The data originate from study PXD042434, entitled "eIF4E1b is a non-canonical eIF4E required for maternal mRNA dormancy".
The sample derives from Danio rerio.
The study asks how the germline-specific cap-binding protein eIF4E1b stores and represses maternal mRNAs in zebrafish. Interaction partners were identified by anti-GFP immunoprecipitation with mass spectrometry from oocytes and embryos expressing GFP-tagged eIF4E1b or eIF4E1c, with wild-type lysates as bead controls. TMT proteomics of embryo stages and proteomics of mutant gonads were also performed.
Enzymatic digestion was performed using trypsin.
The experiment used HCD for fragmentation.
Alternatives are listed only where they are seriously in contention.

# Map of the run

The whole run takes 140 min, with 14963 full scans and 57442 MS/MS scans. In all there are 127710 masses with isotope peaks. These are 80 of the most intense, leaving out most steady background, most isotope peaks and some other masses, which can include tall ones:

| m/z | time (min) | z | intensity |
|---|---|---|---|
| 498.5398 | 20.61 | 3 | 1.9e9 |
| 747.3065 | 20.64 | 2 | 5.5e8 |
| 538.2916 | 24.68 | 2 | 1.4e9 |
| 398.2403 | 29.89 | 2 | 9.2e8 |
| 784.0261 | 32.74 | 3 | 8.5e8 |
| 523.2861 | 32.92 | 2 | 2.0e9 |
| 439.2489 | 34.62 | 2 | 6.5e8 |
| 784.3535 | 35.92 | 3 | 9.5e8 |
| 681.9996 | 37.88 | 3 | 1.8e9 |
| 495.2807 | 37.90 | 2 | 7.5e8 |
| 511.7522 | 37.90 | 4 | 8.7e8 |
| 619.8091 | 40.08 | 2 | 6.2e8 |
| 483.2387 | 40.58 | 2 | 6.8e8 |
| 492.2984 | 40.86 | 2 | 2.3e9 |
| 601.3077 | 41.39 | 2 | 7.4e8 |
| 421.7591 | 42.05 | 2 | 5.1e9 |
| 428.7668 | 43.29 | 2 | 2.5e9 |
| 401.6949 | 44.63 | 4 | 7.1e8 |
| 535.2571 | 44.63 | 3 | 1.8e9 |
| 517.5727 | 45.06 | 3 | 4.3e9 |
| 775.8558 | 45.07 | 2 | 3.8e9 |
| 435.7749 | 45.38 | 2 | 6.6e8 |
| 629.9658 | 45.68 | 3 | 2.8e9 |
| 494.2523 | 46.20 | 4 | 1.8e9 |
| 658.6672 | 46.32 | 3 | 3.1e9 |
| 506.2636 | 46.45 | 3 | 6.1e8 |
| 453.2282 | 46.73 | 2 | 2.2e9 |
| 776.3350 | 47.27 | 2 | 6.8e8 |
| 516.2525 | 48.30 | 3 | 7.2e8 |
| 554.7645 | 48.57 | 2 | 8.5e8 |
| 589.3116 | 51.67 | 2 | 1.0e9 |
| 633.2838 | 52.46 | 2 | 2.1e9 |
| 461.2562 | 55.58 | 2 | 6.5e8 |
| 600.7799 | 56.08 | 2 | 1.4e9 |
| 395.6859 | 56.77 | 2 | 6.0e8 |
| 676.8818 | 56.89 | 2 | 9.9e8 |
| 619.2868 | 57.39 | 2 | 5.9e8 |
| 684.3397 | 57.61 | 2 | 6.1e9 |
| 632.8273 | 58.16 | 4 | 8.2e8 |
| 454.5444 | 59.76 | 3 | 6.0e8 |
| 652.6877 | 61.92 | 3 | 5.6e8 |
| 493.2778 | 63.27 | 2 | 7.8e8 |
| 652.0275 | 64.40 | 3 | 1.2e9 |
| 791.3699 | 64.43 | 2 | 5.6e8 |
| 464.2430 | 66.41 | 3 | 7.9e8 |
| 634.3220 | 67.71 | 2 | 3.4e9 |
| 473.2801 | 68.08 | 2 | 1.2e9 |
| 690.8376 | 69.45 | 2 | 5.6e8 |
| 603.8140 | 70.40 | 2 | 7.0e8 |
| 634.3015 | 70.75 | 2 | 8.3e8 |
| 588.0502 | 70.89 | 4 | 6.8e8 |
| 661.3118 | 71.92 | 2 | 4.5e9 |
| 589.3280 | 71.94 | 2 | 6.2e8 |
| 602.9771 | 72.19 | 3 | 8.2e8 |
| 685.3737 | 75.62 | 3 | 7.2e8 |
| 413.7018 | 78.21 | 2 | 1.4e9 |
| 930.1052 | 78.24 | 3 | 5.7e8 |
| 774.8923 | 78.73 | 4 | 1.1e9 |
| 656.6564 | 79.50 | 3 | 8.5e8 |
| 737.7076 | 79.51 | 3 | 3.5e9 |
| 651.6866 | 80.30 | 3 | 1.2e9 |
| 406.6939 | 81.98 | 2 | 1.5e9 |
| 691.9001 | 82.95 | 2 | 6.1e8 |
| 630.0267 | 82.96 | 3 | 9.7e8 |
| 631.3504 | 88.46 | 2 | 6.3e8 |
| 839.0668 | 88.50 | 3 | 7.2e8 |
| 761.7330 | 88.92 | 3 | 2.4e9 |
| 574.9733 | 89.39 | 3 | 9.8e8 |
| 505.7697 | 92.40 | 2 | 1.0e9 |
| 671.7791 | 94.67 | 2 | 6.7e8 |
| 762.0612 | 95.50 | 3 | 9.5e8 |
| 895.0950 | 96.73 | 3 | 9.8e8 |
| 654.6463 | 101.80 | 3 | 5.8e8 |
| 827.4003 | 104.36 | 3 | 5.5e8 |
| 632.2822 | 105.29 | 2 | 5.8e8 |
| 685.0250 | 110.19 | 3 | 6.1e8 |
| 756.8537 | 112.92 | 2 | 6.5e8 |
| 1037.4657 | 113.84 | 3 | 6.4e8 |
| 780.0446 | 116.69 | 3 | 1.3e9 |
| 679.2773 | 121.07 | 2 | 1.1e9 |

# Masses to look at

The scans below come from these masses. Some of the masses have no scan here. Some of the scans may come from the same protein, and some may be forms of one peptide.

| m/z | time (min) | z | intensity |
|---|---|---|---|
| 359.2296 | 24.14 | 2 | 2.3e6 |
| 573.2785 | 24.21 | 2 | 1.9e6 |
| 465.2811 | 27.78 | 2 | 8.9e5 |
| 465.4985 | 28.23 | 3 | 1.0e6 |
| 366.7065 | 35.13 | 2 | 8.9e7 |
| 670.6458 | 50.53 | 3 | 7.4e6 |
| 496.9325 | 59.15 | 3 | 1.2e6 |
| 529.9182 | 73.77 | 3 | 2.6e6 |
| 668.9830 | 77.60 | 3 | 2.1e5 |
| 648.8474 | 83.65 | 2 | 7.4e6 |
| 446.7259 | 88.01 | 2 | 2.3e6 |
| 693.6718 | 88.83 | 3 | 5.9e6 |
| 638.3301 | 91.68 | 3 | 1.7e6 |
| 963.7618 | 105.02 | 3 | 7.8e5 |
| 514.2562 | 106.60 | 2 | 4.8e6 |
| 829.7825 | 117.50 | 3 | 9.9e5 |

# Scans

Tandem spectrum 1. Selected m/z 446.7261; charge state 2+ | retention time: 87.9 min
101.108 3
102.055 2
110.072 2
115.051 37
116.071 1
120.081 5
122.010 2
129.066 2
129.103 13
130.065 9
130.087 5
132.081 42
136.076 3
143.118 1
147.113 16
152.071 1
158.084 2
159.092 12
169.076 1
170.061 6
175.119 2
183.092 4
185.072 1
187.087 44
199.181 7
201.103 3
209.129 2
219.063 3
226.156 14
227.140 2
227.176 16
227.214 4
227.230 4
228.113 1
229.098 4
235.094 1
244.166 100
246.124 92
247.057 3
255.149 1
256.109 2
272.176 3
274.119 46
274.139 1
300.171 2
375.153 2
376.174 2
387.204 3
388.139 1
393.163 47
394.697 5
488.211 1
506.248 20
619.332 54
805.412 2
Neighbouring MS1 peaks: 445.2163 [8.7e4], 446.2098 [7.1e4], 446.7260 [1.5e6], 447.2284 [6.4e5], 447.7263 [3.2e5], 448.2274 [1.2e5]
Fragment assignments: 147.113 y1 +K, 244.166 y2 +P, 393.163 y3 +C[+45.9877], 506.248 y4 +L, 619.332 y5 +L, 805.412 y6 +W, 274.119 b2 +SW, 387.204 b3 +L, 129.103 y1-H2O, 130.087 y1-NH3, 226.156 y2-H2O, 227.140 y2-NH3, 375.153 y3-H2O, 394.697 y6-NH3^2, 256.109 b2-H2O, 246.124 a2, 199.181 int LL-CO, 219.063 int C[+45.9877]P-CO, 227.176 int LL, 247.057 int C[+45.9877]P, 272.176 int WL-CO, 300.171 int WL, 376.174 int LLC[+45.9877], 101.108 immonium K, 159.092 immonium W
Hits:
1. SWLLC[+45.9877]PK - 0.90
From: Alpha-2-macroglobulin-like protein 1 (a2m3f, A0AB32TGY7)

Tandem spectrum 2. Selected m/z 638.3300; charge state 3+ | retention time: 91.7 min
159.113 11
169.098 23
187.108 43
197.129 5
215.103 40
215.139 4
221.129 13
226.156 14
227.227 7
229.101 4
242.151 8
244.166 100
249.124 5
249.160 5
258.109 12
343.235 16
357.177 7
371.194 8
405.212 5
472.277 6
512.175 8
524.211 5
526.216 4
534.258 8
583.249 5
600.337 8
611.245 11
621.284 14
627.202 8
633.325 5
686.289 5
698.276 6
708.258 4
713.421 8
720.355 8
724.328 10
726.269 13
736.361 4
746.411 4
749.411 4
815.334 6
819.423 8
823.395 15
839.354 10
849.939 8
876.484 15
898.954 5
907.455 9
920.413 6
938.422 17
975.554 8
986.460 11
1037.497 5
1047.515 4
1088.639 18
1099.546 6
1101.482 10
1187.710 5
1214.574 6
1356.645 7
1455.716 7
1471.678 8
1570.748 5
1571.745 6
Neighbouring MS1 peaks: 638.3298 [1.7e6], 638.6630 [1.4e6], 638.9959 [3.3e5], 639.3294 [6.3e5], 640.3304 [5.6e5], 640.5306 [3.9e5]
Fragment assignments: 244.166 y2 +PK, 343.235 y3 +V, 472.277 y4 +E, 600.337 y5 +Q, 713.421 y6 +L, 876.484 y7 +Y, 975.554 y8 +V, 1088.639 y9 +L, 1187.710 y10 +V, 849.939 y15^2, 907.455 y16^2 +D, 215.103 b2 +VD, 726.269 b7, 938.422 b9 +VL, 1037.497 b10 +V, 1570.748 b14, 226.156 y2-H2O, 708.258 b7-H2O, 920.413 b9-H2O, 187.108 a2, 698.276 a7, 197.129 int VP, 242.151 int LQ, 258.109 int QE, 357.177 int QEV, 371.194 int LQE, 405.212 int YLQ, 534.258 int YLQE, 1571.745 b14 iso1
Hits:
1. VDSN(+0.98)GDHVLVYLQEVPK - 0.75
2. something unlisted - 0.25
From: Alpha-2-macroglobulin-like protein 1 (a2m3f, A0AB32TGY7), if the peptide is right

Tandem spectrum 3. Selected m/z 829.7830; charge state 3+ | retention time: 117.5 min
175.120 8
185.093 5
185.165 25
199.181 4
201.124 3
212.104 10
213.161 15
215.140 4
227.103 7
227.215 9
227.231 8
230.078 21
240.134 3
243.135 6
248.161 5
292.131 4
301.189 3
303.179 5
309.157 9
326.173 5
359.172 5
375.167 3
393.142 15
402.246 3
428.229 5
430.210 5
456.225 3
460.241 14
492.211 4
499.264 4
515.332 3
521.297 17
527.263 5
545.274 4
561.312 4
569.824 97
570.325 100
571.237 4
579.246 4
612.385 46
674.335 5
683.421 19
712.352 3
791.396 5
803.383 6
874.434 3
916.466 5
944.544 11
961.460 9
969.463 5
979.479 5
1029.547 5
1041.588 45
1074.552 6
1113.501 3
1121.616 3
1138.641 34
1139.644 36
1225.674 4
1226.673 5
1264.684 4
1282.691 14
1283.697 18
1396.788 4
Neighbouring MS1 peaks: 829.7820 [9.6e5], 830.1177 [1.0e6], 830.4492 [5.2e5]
Fragment assignments: 175.120 y1 +R, 303.179 y2 +Q, 402.246 y3 +V, 515.332 y4 +L, 612.385 y5 +P, 683.421 y6 +A, 1041.588 y9 +PNF, 521.297 y9^2, 1138.641 y10 +P, 569.824 y10^2, 1225.674 y11 +S, 1282.691 y12 +G, 213.161 b2 +VL, 791.396 b8, 979.479 b10 +TS, 1121.616 y10-NH3, 561.312 y10-NH3^2, 1264.684 y12-H2O, 874.434 b9-H2O, 961.460 b10-H2O, 1074.552 b11-H2O, 185.165 a2, 185.093 int SP, 201.124 int LS, 212.104 int PN, 292.131 int SGF, 309.157 int PPN, 359.172 int PNF, 430.210 int PNFA, 456.225 int PPNF, 527.263 int PPNFA, 570.325 y10^2 iso1, 1139.644 y10 iso1, 1226.673 y11 iso1, 1283.697 y12 iso1
Hits:
1. VLSGFTADTSLLGSPPNFAPLVQR - 0.99
From: Alpha-2-macroglobulin-like protein 1 (a2m3f, A0AB32TGY7)
Likely also present: DNYVPEVSALDQEIIEVDPDTK (3+, m/z 830.40): 230.078 b2, 248.161 y2, 393.142 b3, 460.241 y4, 492.211 b4, 674.335 y6, 803.383 y7, 916.466 y8, 1029.547 y9

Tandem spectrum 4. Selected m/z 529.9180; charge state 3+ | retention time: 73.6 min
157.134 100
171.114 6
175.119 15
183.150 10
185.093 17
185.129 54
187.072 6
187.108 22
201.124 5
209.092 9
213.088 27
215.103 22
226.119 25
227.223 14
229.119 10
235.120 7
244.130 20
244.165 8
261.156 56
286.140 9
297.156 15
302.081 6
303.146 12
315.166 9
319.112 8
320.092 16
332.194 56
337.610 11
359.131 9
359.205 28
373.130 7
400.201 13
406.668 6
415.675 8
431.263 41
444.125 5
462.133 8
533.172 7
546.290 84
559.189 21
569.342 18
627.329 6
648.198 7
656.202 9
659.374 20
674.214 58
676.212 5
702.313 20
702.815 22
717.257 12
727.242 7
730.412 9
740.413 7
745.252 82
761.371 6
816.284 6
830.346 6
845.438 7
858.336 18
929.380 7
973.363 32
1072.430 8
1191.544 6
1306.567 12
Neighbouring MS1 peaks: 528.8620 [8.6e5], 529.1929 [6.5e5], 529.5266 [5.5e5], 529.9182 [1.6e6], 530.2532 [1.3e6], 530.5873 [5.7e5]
Fragment assignments: none made
Hits: no confident match

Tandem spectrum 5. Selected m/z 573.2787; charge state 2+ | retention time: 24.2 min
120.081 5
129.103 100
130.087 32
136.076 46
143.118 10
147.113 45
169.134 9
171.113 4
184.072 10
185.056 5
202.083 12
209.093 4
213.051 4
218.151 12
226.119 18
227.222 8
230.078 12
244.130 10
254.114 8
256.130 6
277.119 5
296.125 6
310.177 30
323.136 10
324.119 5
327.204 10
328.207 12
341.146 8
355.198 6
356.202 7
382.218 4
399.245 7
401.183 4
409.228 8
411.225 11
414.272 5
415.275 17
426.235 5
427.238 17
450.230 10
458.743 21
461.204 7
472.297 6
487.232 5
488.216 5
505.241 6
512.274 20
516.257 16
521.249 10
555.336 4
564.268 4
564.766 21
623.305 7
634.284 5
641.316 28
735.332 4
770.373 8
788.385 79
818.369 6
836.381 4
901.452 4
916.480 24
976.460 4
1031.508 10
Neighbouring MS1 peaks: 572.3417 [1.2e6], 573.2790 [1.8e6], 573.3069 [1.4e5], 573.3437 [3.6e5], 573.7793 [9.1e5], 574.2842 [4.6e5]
Fragment assignments: 147.113 y1 +K, 310.177 y2 +Y, 411.225 y3 +T, 512.274 y4 +T, 641.316 y5 +E, 788.385 y6 +F, 916.480 y7 +K, 458.743 y7^2, 1031.508 y8 +D, 516.257 y8^2, 230.078 b2 +ND, 505.241 b4 +KF, 634.284 b5 +E, 735.332 b6 +T, 836.381 b7 +T, 129.103 y1-H2O, 130.087 y1-NH3, 623.305 y5-H2O, 770.373 y6-H2O, 450.230 y7-NH3^2, 213.051 b2-NH3, 341.146 b3-NH3, 487.232 b4-H2O, 488.216 b4-NH3, 818.369 b7-H2O, 202.083 a2, 564.268 precursor-H2O^2, 564.766 precursor-NH3^2, 244.130 int DK, 277.119 int FE, 120.081 immonium F, 136.076 immonium Y
Hits:
1. NDKFETTYK - 0.99
From: Alpha-2-macroglobulin-like protein 1 (a2m3f, A0AB32TGY7)

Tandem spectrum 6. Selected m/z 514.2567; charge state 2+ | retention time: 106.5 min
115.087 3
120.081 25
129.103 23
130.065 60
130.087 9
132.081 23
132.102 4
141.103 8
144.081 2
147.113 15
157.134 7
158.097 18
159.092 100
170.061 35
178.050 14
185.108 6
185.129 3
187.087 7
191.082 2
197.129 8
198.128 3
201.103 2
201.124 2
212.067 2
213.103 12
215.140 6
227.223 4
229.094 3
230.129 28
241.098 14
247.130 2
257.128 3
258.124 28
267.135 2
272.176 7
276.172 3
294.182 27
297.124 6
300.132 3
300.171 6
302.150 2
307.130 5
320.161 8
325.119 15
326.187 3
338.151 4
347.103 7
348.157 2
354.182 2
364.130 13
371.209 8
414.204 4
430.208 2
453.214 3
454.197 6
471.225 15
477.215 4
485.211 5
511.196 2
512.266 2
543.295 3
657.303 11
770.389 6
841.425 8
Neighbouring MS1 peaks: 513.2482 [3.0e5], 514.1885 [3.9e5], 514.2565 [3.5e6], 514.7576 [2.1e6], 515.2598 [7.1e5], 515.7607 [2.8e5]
Fragment assignments: none made
Hits: no confident match

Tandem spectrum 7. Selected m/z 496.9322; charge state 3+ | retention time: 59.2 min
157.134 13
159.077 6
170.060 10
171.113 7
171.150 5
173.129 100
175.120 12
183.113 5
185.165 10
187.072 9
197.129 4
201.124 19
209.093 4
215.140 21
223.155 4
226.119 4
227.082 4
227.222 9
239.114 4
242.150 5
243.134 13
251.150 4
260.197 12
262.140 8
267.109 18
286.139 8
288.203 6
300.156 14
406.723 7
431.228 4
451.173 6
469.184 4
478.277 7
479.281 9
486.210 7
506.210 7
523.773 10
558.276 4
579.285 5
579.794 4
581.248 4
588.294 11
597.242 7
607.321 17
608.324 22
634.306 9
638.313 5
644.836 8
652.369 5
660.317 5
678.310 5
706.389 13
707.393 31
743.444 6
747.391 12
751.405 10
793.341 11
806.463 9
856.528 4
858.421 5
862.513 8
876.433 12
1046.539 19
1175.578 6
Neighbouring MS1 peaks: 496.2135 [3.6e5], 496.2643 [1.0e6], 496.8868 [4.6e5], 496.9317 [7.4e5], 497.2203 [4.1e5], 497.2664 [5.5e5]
Fragment assignments: 262.140 y2 +DK, 506.210 y4 +DE, 634.306 y5 +K, 747.391 y6 +L, 876.433 y7 +E, 1046.539 y9 +GL, 523.773 y9^2, 1175.578 y10 +E, 588.294 y10^2, 644.836 y11^2 +L, 201.124 b2 +TV, 858.421 y7-H2O, 579.285 y10-H2O^2, 183.113 b2-H2O, 173.129 a2, 300.156 int LEG
Hits:
1. TVLEGLELKDEDK - 0.99
From: Endonuclease 8-like 1 (neil1, Q6TGW9)

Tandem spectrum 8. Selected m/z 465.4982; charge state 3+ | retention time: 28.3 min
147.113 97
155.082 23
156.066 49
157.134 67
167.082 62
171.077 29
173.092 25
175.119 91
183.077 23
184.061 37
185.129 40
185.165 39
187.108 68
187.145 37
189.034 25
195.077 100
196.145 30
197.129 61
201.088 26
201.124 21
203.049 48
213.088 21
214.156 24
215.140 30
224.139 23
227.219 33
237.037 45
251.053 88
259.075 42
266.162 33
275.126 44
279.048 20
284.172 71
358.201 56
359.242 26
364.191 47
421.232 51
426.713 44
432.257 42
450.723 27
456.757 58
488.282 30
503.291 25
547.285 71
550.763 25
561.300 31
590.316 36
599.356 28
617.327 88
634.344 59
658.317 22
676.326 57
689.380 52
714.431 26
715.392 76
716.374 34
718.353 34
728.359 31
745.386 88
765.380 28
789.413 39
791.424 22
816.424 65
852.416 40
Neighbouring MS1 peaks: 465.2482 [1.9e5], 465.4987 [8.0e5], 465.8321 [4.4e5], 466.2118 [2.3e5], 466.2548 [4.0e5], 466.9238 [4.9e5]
Fragment assignments: 147.113 y1 +K, 284.172 y2 +H, 421.232 y3 +H, 634.344 y5 +NV, 765.380 y6 +M, 852.416 y7 +S, 426.713 y7^2, 279.048 b2 +C[+45.9877]E, 266.162 y2-H2O, 251.053 a2
Hits:
1. C[+45.9877]EDC[+45.9877]SMNVHHK - 0.85
2. something unlisted - 0.15
From: Protein kinase C delta type (prkcda, Q7ZUC5)

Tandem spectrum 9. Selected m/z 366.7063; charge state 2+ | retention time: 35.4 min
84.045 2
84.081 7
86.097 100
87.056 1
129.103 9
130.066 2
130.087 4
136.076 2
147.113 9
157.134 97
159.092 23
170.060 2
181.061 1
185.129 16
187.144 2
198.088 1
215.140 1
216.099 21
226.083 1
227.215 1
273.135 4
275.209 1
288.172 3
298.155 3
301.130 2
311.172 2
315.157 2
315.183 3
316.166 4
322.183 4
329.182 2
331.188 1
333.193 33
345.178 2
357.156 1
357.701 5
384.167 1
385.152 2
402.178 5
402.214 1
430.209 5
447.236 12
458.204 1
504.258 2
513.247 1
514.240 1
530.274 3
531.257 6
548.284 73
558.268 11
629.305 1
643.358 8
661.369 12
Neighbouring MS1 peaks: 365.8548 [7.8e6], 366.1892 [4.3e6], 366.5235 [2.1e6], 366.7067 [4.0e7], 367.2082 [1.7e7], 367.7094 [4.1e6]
Fragment assignments: 147.113 y1 +K, 333.193 y2 +W, 548.284 y5 +GSA, 661.369 y6 +L, 331.188 y6^2, 185.129 b2 +AL, 329.182 b4 +GS, 129.103 y1-H2O, 130.087 y1-NH3, 315.183 y2-H2O, 316.166 y2-NH3, 530.274 y5-H2O, 531.257 y5-NH3, 643.358 y6-H2O, 322.183 y6-H2O^2, 311.172 b4-H2O, 157.134 a2, 357.701 precursor-H2O^2, 198.088 int GSA-H2O, 216.099 int GSA, 402.178 int GSAW, 84.081 immonium K-NH3, 86.097 immonium L/I, 159.092 immonium W
Hits:
1. ALGSAWK - 0.30
2. ALGSWAK - 0.15
3. something unlisted - 0.55

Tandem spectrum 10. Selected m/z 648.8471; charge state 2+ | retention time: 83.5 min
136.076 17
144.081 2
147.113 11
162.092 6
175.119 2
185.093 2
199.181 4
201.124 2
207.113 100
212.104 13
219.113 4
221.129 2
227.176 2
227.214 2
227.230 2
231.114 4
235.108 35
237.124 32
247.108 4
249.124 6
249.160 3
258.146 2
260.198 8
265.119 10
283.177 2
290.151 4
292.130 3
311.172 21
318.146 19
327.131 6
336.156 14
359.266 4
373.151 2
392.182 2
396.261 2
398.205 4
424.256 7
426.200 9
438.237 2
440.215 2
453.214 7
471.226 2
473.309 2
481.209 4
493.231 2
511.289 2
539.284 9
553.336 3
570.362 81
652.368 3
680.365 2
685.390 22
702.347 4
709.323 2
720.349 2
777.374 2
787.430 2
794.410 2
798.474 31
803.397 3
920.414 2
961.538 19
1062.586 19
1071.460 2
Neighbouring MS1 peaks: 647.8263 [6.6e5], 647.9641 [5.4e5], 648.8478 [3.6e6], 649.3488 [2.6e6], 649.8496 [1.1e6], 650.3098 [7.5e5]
Fragment assignments: 147.113 y1 +K, 260.198 y2 +L, 359.266 y3 +V, 473.309 y4 +N, 570.362 y5 +P, 685.390 y6 +D, 798.474 y7 +I, 961.538 y8 +Y, 1062.586 y9 +T, 235.108 b2 +SF, 336.156 b3 +T, 553.336 y5-NH3, 318.146 b3-H2O, 481.209 b4-H2O, 709.323 b6-H2O, 920.414 b8-H2O, 207.113 a2, 212.104 int PN, 221.129 int FT-CO, 231.114 int FT-H2O, 237.124 int TY-CO, 247.108 int TY-H2O, 249.124 int FT, 265.119 int TY, 311.172 int PNV, 327.131 int DPN, 392.182 int YID, 424.256 int PNVL, 426.200 int DPNV, 440.215 int IDPN, 493.231 int TYID, 136.076 immonium Y
Hits:
1. SFTYIDPNVLK - 0.99
From: Alpha-2-macroglobulin-like protein 1 (a2m3f, A0AB32TGY7)

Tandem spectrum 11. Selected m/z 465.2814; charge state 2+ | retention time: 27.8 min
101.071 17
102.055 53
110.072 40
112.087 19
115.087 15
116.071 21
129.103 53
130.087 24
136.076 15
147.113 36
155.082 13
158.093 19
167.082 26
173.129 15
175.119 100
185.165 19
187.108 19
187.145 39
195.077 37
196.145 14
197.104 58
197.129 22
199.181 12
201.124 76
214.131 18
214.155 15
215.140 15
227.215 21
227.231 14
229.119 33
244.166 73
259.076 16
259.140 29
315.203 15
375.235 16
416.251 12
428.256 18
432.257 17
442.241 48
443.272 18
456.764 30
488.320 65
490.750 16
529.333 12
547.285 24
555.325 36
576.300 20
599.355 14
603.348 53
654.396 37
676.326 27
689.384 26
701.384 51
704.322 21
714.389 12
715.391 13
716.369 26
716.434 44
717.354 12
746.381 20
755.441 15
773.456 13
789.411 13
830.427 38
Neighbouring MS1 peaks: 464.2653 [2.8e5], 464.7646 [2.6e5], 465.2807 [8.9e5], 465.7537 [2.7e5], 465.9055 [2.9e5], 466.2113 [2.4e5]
Fragment assignments: 175.119 y1 +R, 375.235 y3 +VT, 488.320 y4 +I, 603.348 y5 +D, 716.434 y6 +I, 214.131 b2 +GR, 442.241 b4 +ID, 555.325 b5 +I, 654.396 b6 +V, 755.441 b7 +T, 158.093 y1-NH3, 259.140 y2-NH3, 428.256 y7-NH3^2, 197.104 b2-NH3, 456.764 precursor-NH3^2, 112.087 immonium R-NH3
Hits:
1. GRIDIVTR - 0.99
From: Alpha-2-macroglobulin-like protein 1 (a2m3f, A0AB32TGY7)
Likely also present: VEGDITAPK (2+, m/z 465.25): 147.113 y1, 229.119 b2, 244.166 y2, 315.203 y3, 416.251 y4, 529.333 y5, 701.384 y7, 830.427 y8

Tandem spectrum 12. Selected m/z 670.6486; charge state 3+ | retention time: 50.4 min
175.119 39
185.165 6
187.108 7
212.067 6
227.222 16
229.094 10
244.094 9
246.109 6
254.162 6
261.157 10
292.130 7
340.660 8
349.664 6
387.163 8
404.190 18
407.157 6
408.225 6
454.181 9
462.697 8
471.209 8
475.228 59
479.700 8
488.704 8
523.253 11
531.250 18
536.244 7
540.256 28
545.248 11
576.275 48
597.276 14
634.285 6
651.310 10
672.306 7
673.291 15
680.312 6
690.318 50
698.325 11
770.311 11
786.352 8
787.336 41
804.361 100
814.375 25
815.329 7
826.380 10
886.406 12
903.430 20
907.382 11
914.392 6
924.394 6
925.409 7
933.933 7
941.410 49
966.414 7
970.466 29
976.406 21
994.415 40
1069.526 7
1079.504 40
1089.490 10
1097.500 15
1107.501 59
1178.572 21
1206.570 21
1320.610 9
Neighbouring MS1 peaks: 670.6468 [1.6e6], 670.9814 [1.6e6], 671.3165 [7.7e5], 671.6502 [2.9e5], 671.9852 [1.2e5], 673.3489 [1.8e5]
Fragment assignments: 261.157 y2 +NK, 408.225 y3 +F, 523.253 y4 +D, 651.310 y5 +Q, 814.375 y6 +Y, 970.466 y8 +GV, 1069.526 y9 +V, 254.162 b2 +RP, 597.276 b5 +DNN, 698.325 b6 +T, 349.664 b6^2, 826.380 b7 +Q, 941.410 b8 +D, 471.209 b8^2, 1097.500 b10 +VG, 680.312 b12^2 +VY, 634.285 y5-NH3, 340.660 b6-H2O^2, 462.697 b8-NH3^2, 407.157 int YQD
Hits:
1. RPDNNTQDVGVYQDFNK - 0.99
From: Protein kinase C delta type (prkcda, Q7ZUC5)

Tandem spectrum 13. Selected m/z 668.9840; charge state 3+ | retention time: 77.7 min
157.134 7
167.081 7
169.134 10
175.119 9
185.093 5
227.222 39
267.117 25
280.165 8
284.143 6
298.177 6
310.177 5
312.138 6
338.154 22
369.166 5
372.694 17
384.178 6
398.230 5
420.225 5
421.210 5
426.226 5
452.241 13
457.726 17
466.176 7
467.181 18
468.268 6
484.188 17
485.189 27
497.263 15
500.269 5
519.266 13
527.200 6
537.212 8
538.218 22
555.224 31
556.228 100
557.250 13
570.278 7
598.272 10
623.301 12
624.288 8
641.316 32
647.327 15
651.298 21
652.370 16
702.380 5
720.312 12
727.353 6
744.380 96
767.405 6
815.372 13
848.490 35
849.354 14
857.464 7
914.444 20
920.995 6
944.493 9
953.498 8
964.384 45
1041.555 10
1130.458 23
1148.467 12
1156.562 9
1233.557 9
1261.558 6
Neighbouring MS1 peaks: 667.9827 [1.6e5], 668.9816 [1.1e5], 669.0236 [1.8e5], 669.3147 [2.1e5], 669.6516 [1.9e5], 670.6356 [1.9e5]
Fragment assignments: 175.119 y1 +R, 519.266 y4 +GWT, 647.327 y5 +Q, 744.380 y6 +P, 372.694 y6^2, 857.464 y7 +L, 944.493 y8 +S, 1041.555 y9 +P, 1156.562 y10 +D, 557.250 b5, 720.312 b6 +Y, 849.354 b7 +E, 964.384 b8 +D, 1148.467 b10 +PS, 1261.558 b11 +L, 727.353 y6-NH3, 420.225 y7-H2O^2, 570.278 y10-NH3^2, 1130.458 b10-H2O, 1233.557 a11, 280.165 int PSL-H2O, 298.177 int PSL
Hits:
1. DRGPMYEDPSLPQGWTR - 0.99
From: Methyl-CpG-binding protein 2 (mecp2, Q7T2T7)

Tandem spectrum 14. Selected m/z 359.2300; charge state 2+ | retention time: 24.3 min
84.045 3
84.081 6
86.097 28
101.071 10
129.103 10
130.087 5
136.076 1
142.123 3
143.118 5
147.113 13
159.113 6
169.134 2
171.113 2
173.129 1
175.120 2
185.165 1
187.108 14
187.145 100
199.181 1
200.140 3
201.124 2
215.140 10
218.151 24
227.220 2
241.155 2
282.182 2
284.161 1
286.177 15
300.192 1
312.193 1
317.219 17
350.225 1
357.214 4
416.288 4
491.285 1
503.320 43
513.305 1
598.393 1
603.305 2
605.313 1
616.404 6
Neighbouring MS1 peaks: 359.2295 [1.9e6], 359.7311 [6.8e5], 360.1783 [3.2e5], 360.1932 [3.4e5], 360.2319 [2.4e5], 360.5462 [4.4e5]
Fragment assignments: 147.113 y1 +K, 218.151 y2 +A, 317.219 y3 +V, 416.288 y4 +V, 503.320 y5 +S, 616.404 y6 +L, 215.140 b2 +TL, 129.103 y1-H2O, 130.087 y1-NH3, 200.140 y2-H2O, 201.124 y2-NH3, 300.192 y3-NH3, 598.393 y6-H2O, 284.161 b3-H2O, 187.145 a2, 350.225 precursor-H2O^2, 143.118 int VA-CO, 159.113 int SV-CO, 171.113 int VA, 187.108 int SV, 286.177 int SVV, 357.214 int SVVA, 84.081 immonium K-NH3, 86.097 immonium L/I
Hits:
1. TLSVVAK - 0.98
From: Alpha-2-macroglobulin-like protein 1 (a2m3f, A0AB32TGY7)

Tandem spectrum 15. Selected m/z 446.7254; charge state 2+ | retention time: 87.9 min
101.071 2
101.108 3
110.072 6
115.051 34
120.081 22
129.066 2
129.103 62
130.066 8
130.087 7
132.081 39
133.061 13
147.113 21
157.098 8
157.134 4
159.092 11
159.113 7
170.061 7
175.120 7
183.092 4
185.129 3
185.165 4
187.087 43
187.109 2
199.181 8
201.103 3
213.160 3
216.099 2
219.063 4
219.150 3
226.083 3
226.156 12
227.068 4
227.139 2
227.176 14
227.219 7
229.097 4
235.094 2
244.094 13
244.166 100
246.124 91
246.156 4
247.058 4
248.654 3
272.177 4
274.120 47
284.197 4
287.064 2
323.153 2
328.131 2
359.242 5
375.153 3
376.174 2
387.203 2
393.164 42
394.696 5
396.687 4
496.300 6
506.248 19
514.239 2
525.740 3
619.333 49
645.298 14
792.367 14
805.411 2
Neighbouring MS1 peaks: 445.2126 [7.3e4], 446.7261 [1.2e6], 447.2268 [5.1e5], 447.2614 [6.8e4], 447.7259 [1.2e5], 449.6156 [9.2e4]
The same precursor as scan 1 and at about the same time. Shared peaks include scan 1's b2, b3, y1, y2, y3, y4, y5 and y6.
Fragment assignments: 147.113 y1 +K, 244.166 y2 +P, 393.164 y3 +C[+45.9877], 506.248 y4 +L, 619.333 y5 +L, 805.411 y6 +W, 274.120 b2 +SW, 387.203 b3 +L, 129.103 y1-H2O, 130.087 y1-NH3, 226.156 y2-H2O, 227.139 y2-NH3, 375.153 y3-H2O, 394.696 y6-NH3^2, 246.124 a2, 199.181 int LL-CO, 219.063 int C[+45.9877]P-CO, 227.176 int LL, 247.058 int C[+45.9877]P, 376.174 int LLC[+45.9877], 101.108 immonium K, 159.092 immonium W
Hits:
1. SWLLC[+45.9877]PK - 0.90
From: Alpha-2-macroglobulin-like protein 1 (a2m3f, A0AB32TGY7)

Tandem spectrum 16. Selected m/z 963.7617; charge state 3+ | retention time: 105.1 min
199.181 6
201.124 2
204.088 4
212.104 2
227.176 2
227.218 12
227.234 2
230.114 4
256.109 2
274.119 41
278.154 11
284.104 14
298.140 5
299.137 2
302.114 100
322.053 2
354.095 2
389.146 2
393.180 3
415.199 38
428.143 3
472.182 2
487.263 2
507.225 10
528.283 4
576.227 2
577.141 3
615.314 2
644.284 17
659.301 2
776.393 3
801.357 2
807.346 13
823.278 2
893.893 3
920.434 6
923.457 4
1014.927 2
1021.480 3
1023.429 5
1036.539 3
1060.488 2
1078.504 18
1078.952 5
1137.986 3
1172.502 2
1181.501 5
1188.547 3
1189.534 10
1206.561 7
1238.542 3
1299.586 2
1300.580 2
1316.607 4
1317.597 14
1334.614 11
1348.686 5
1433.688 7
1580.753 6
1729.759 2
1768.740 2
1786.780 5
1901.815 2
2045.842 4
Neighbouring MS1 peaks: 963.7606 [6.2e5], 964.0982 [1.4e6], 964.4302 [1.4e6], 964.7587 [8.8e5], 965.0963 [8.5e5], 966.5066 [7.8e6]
Fragment assignments: 278.154 y2 +MK, 393.180 y3 +D, 507.225 y4 +N, 644.284 y5 +H, 807.346 y6 +Y, 920.434 y7 +L, 1021.480 y8 +T, 1078.504 y9 +G, 1206.561 y10 +Q, 1334.614 y11 +Q, 1433.688 y12 +V, 1580.753 y13 +F, 1729.759 y14 +C[+45.9877], 1786.780 y15 +G, 893.893 y15^2, 1901.815 y16 +D, 2045.842 y18 +GS, 1023.429 y18^2, 1137.986 y20^2 +TQ, 1181.501 y21^2 +S, 302.114 b2 +DW, 415.199 b3 +L, 528.283 b4 +I, 615.314 b5 +S, 1060.488 y9-H2O, 1188.547 y10-H2O, 1189.534 y10-NH3, 1316.607 y11-H2O, 1317.597 y11-NH3, 659.301 y11-NH3^2, 1014.927 y18-NH3^2, 1078.952 y19-NH3^2, 1172.502 y21-H2O^2, 284.104 b2-H2O, 274.119 a2, 199.181 int LI-CO, 201.124 int IS, 212.104 int TQ-H2O, 227.176 int LI, 230.114 int TQ, 322.053 int DGC[+45.9877], 354.095 int GC[+45.9877]F
Hits:
1. DWLISTQGSDGC[+45.9877]FVQQGTLYHNDMK - 0.90
From: Alpha-2-macroglobulin-like protein 1 (a2m3f, A0AB32TGY7)

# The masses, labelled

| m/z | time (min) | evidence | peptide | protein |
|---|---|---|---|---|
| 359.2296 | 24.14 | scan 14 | TLSVVAK | a2m3f |
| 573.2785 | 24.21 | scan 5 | NDKFETTYK | a2m3f |
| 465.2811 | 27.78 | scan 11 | GRIDIVTR | a2m3f |
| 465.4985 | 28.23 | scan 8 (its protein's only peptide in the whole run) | C[+45.9877]EDC[+45.9877]SMNVHHK | prkcda (rests on one peptide) |
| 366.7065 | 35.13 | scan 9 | ALGSAWK (only a guess) | - |
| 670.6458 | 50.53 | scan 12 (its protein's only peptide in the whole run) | RPDNNTQDVGVYQDFNK | prkcda (rests on one peptide) |
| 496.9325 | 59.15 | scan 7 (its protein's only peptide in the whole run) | TVLEGLELKDEDK | neil1 (rests on one peptide) |
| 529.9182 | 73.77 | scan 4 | unknown | - |
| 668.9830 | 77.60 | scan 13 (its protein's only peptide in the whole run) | DRGPMYEDPSLPQGWTR | mecp2 (rests on one peptide) |
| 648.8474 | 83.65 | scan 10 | SFTYIDPNVLK | a2m3f |
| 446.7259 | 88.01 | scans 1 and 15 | SWLLC[+45.9877]PK | a2m3f |
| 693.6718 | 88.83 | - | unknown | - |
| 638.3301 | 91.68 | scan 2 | VDSN(+0.98)GDHVLVYLQEVPK (uncertain) | a2m3f, if the peptide is right |
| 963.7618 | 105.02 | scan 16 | DWLISTQGSDGC[+45.9877]FVQQGTLYHNDMK | a2m3f |
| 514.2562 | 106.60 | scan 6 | unknown | - |
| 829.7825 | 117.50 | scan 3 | VLSGFTADTSLLGSPPNFAPLVQR | a2m3f |

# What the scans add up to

- Scans 1, 3, 5, 10, 11, 14, 15 and 16: 7 peptides of Alpha-2-macroglobulin-like protein 1 (a2m3f, A0AB32TGY7). These scans cover residues 905-912, 928-934, 1061-1071, 1075-1099, 1330-1336, 1372-1395 and 1445-1453 of its 1457 residues. Scan 2 may belong here too.
- Scans 8 and 12: 2 peptides of Protein kinase C delta type (prkcda, Q7ZUC5). These scans cover residues 262-272 and 303-319 of its 684 residues.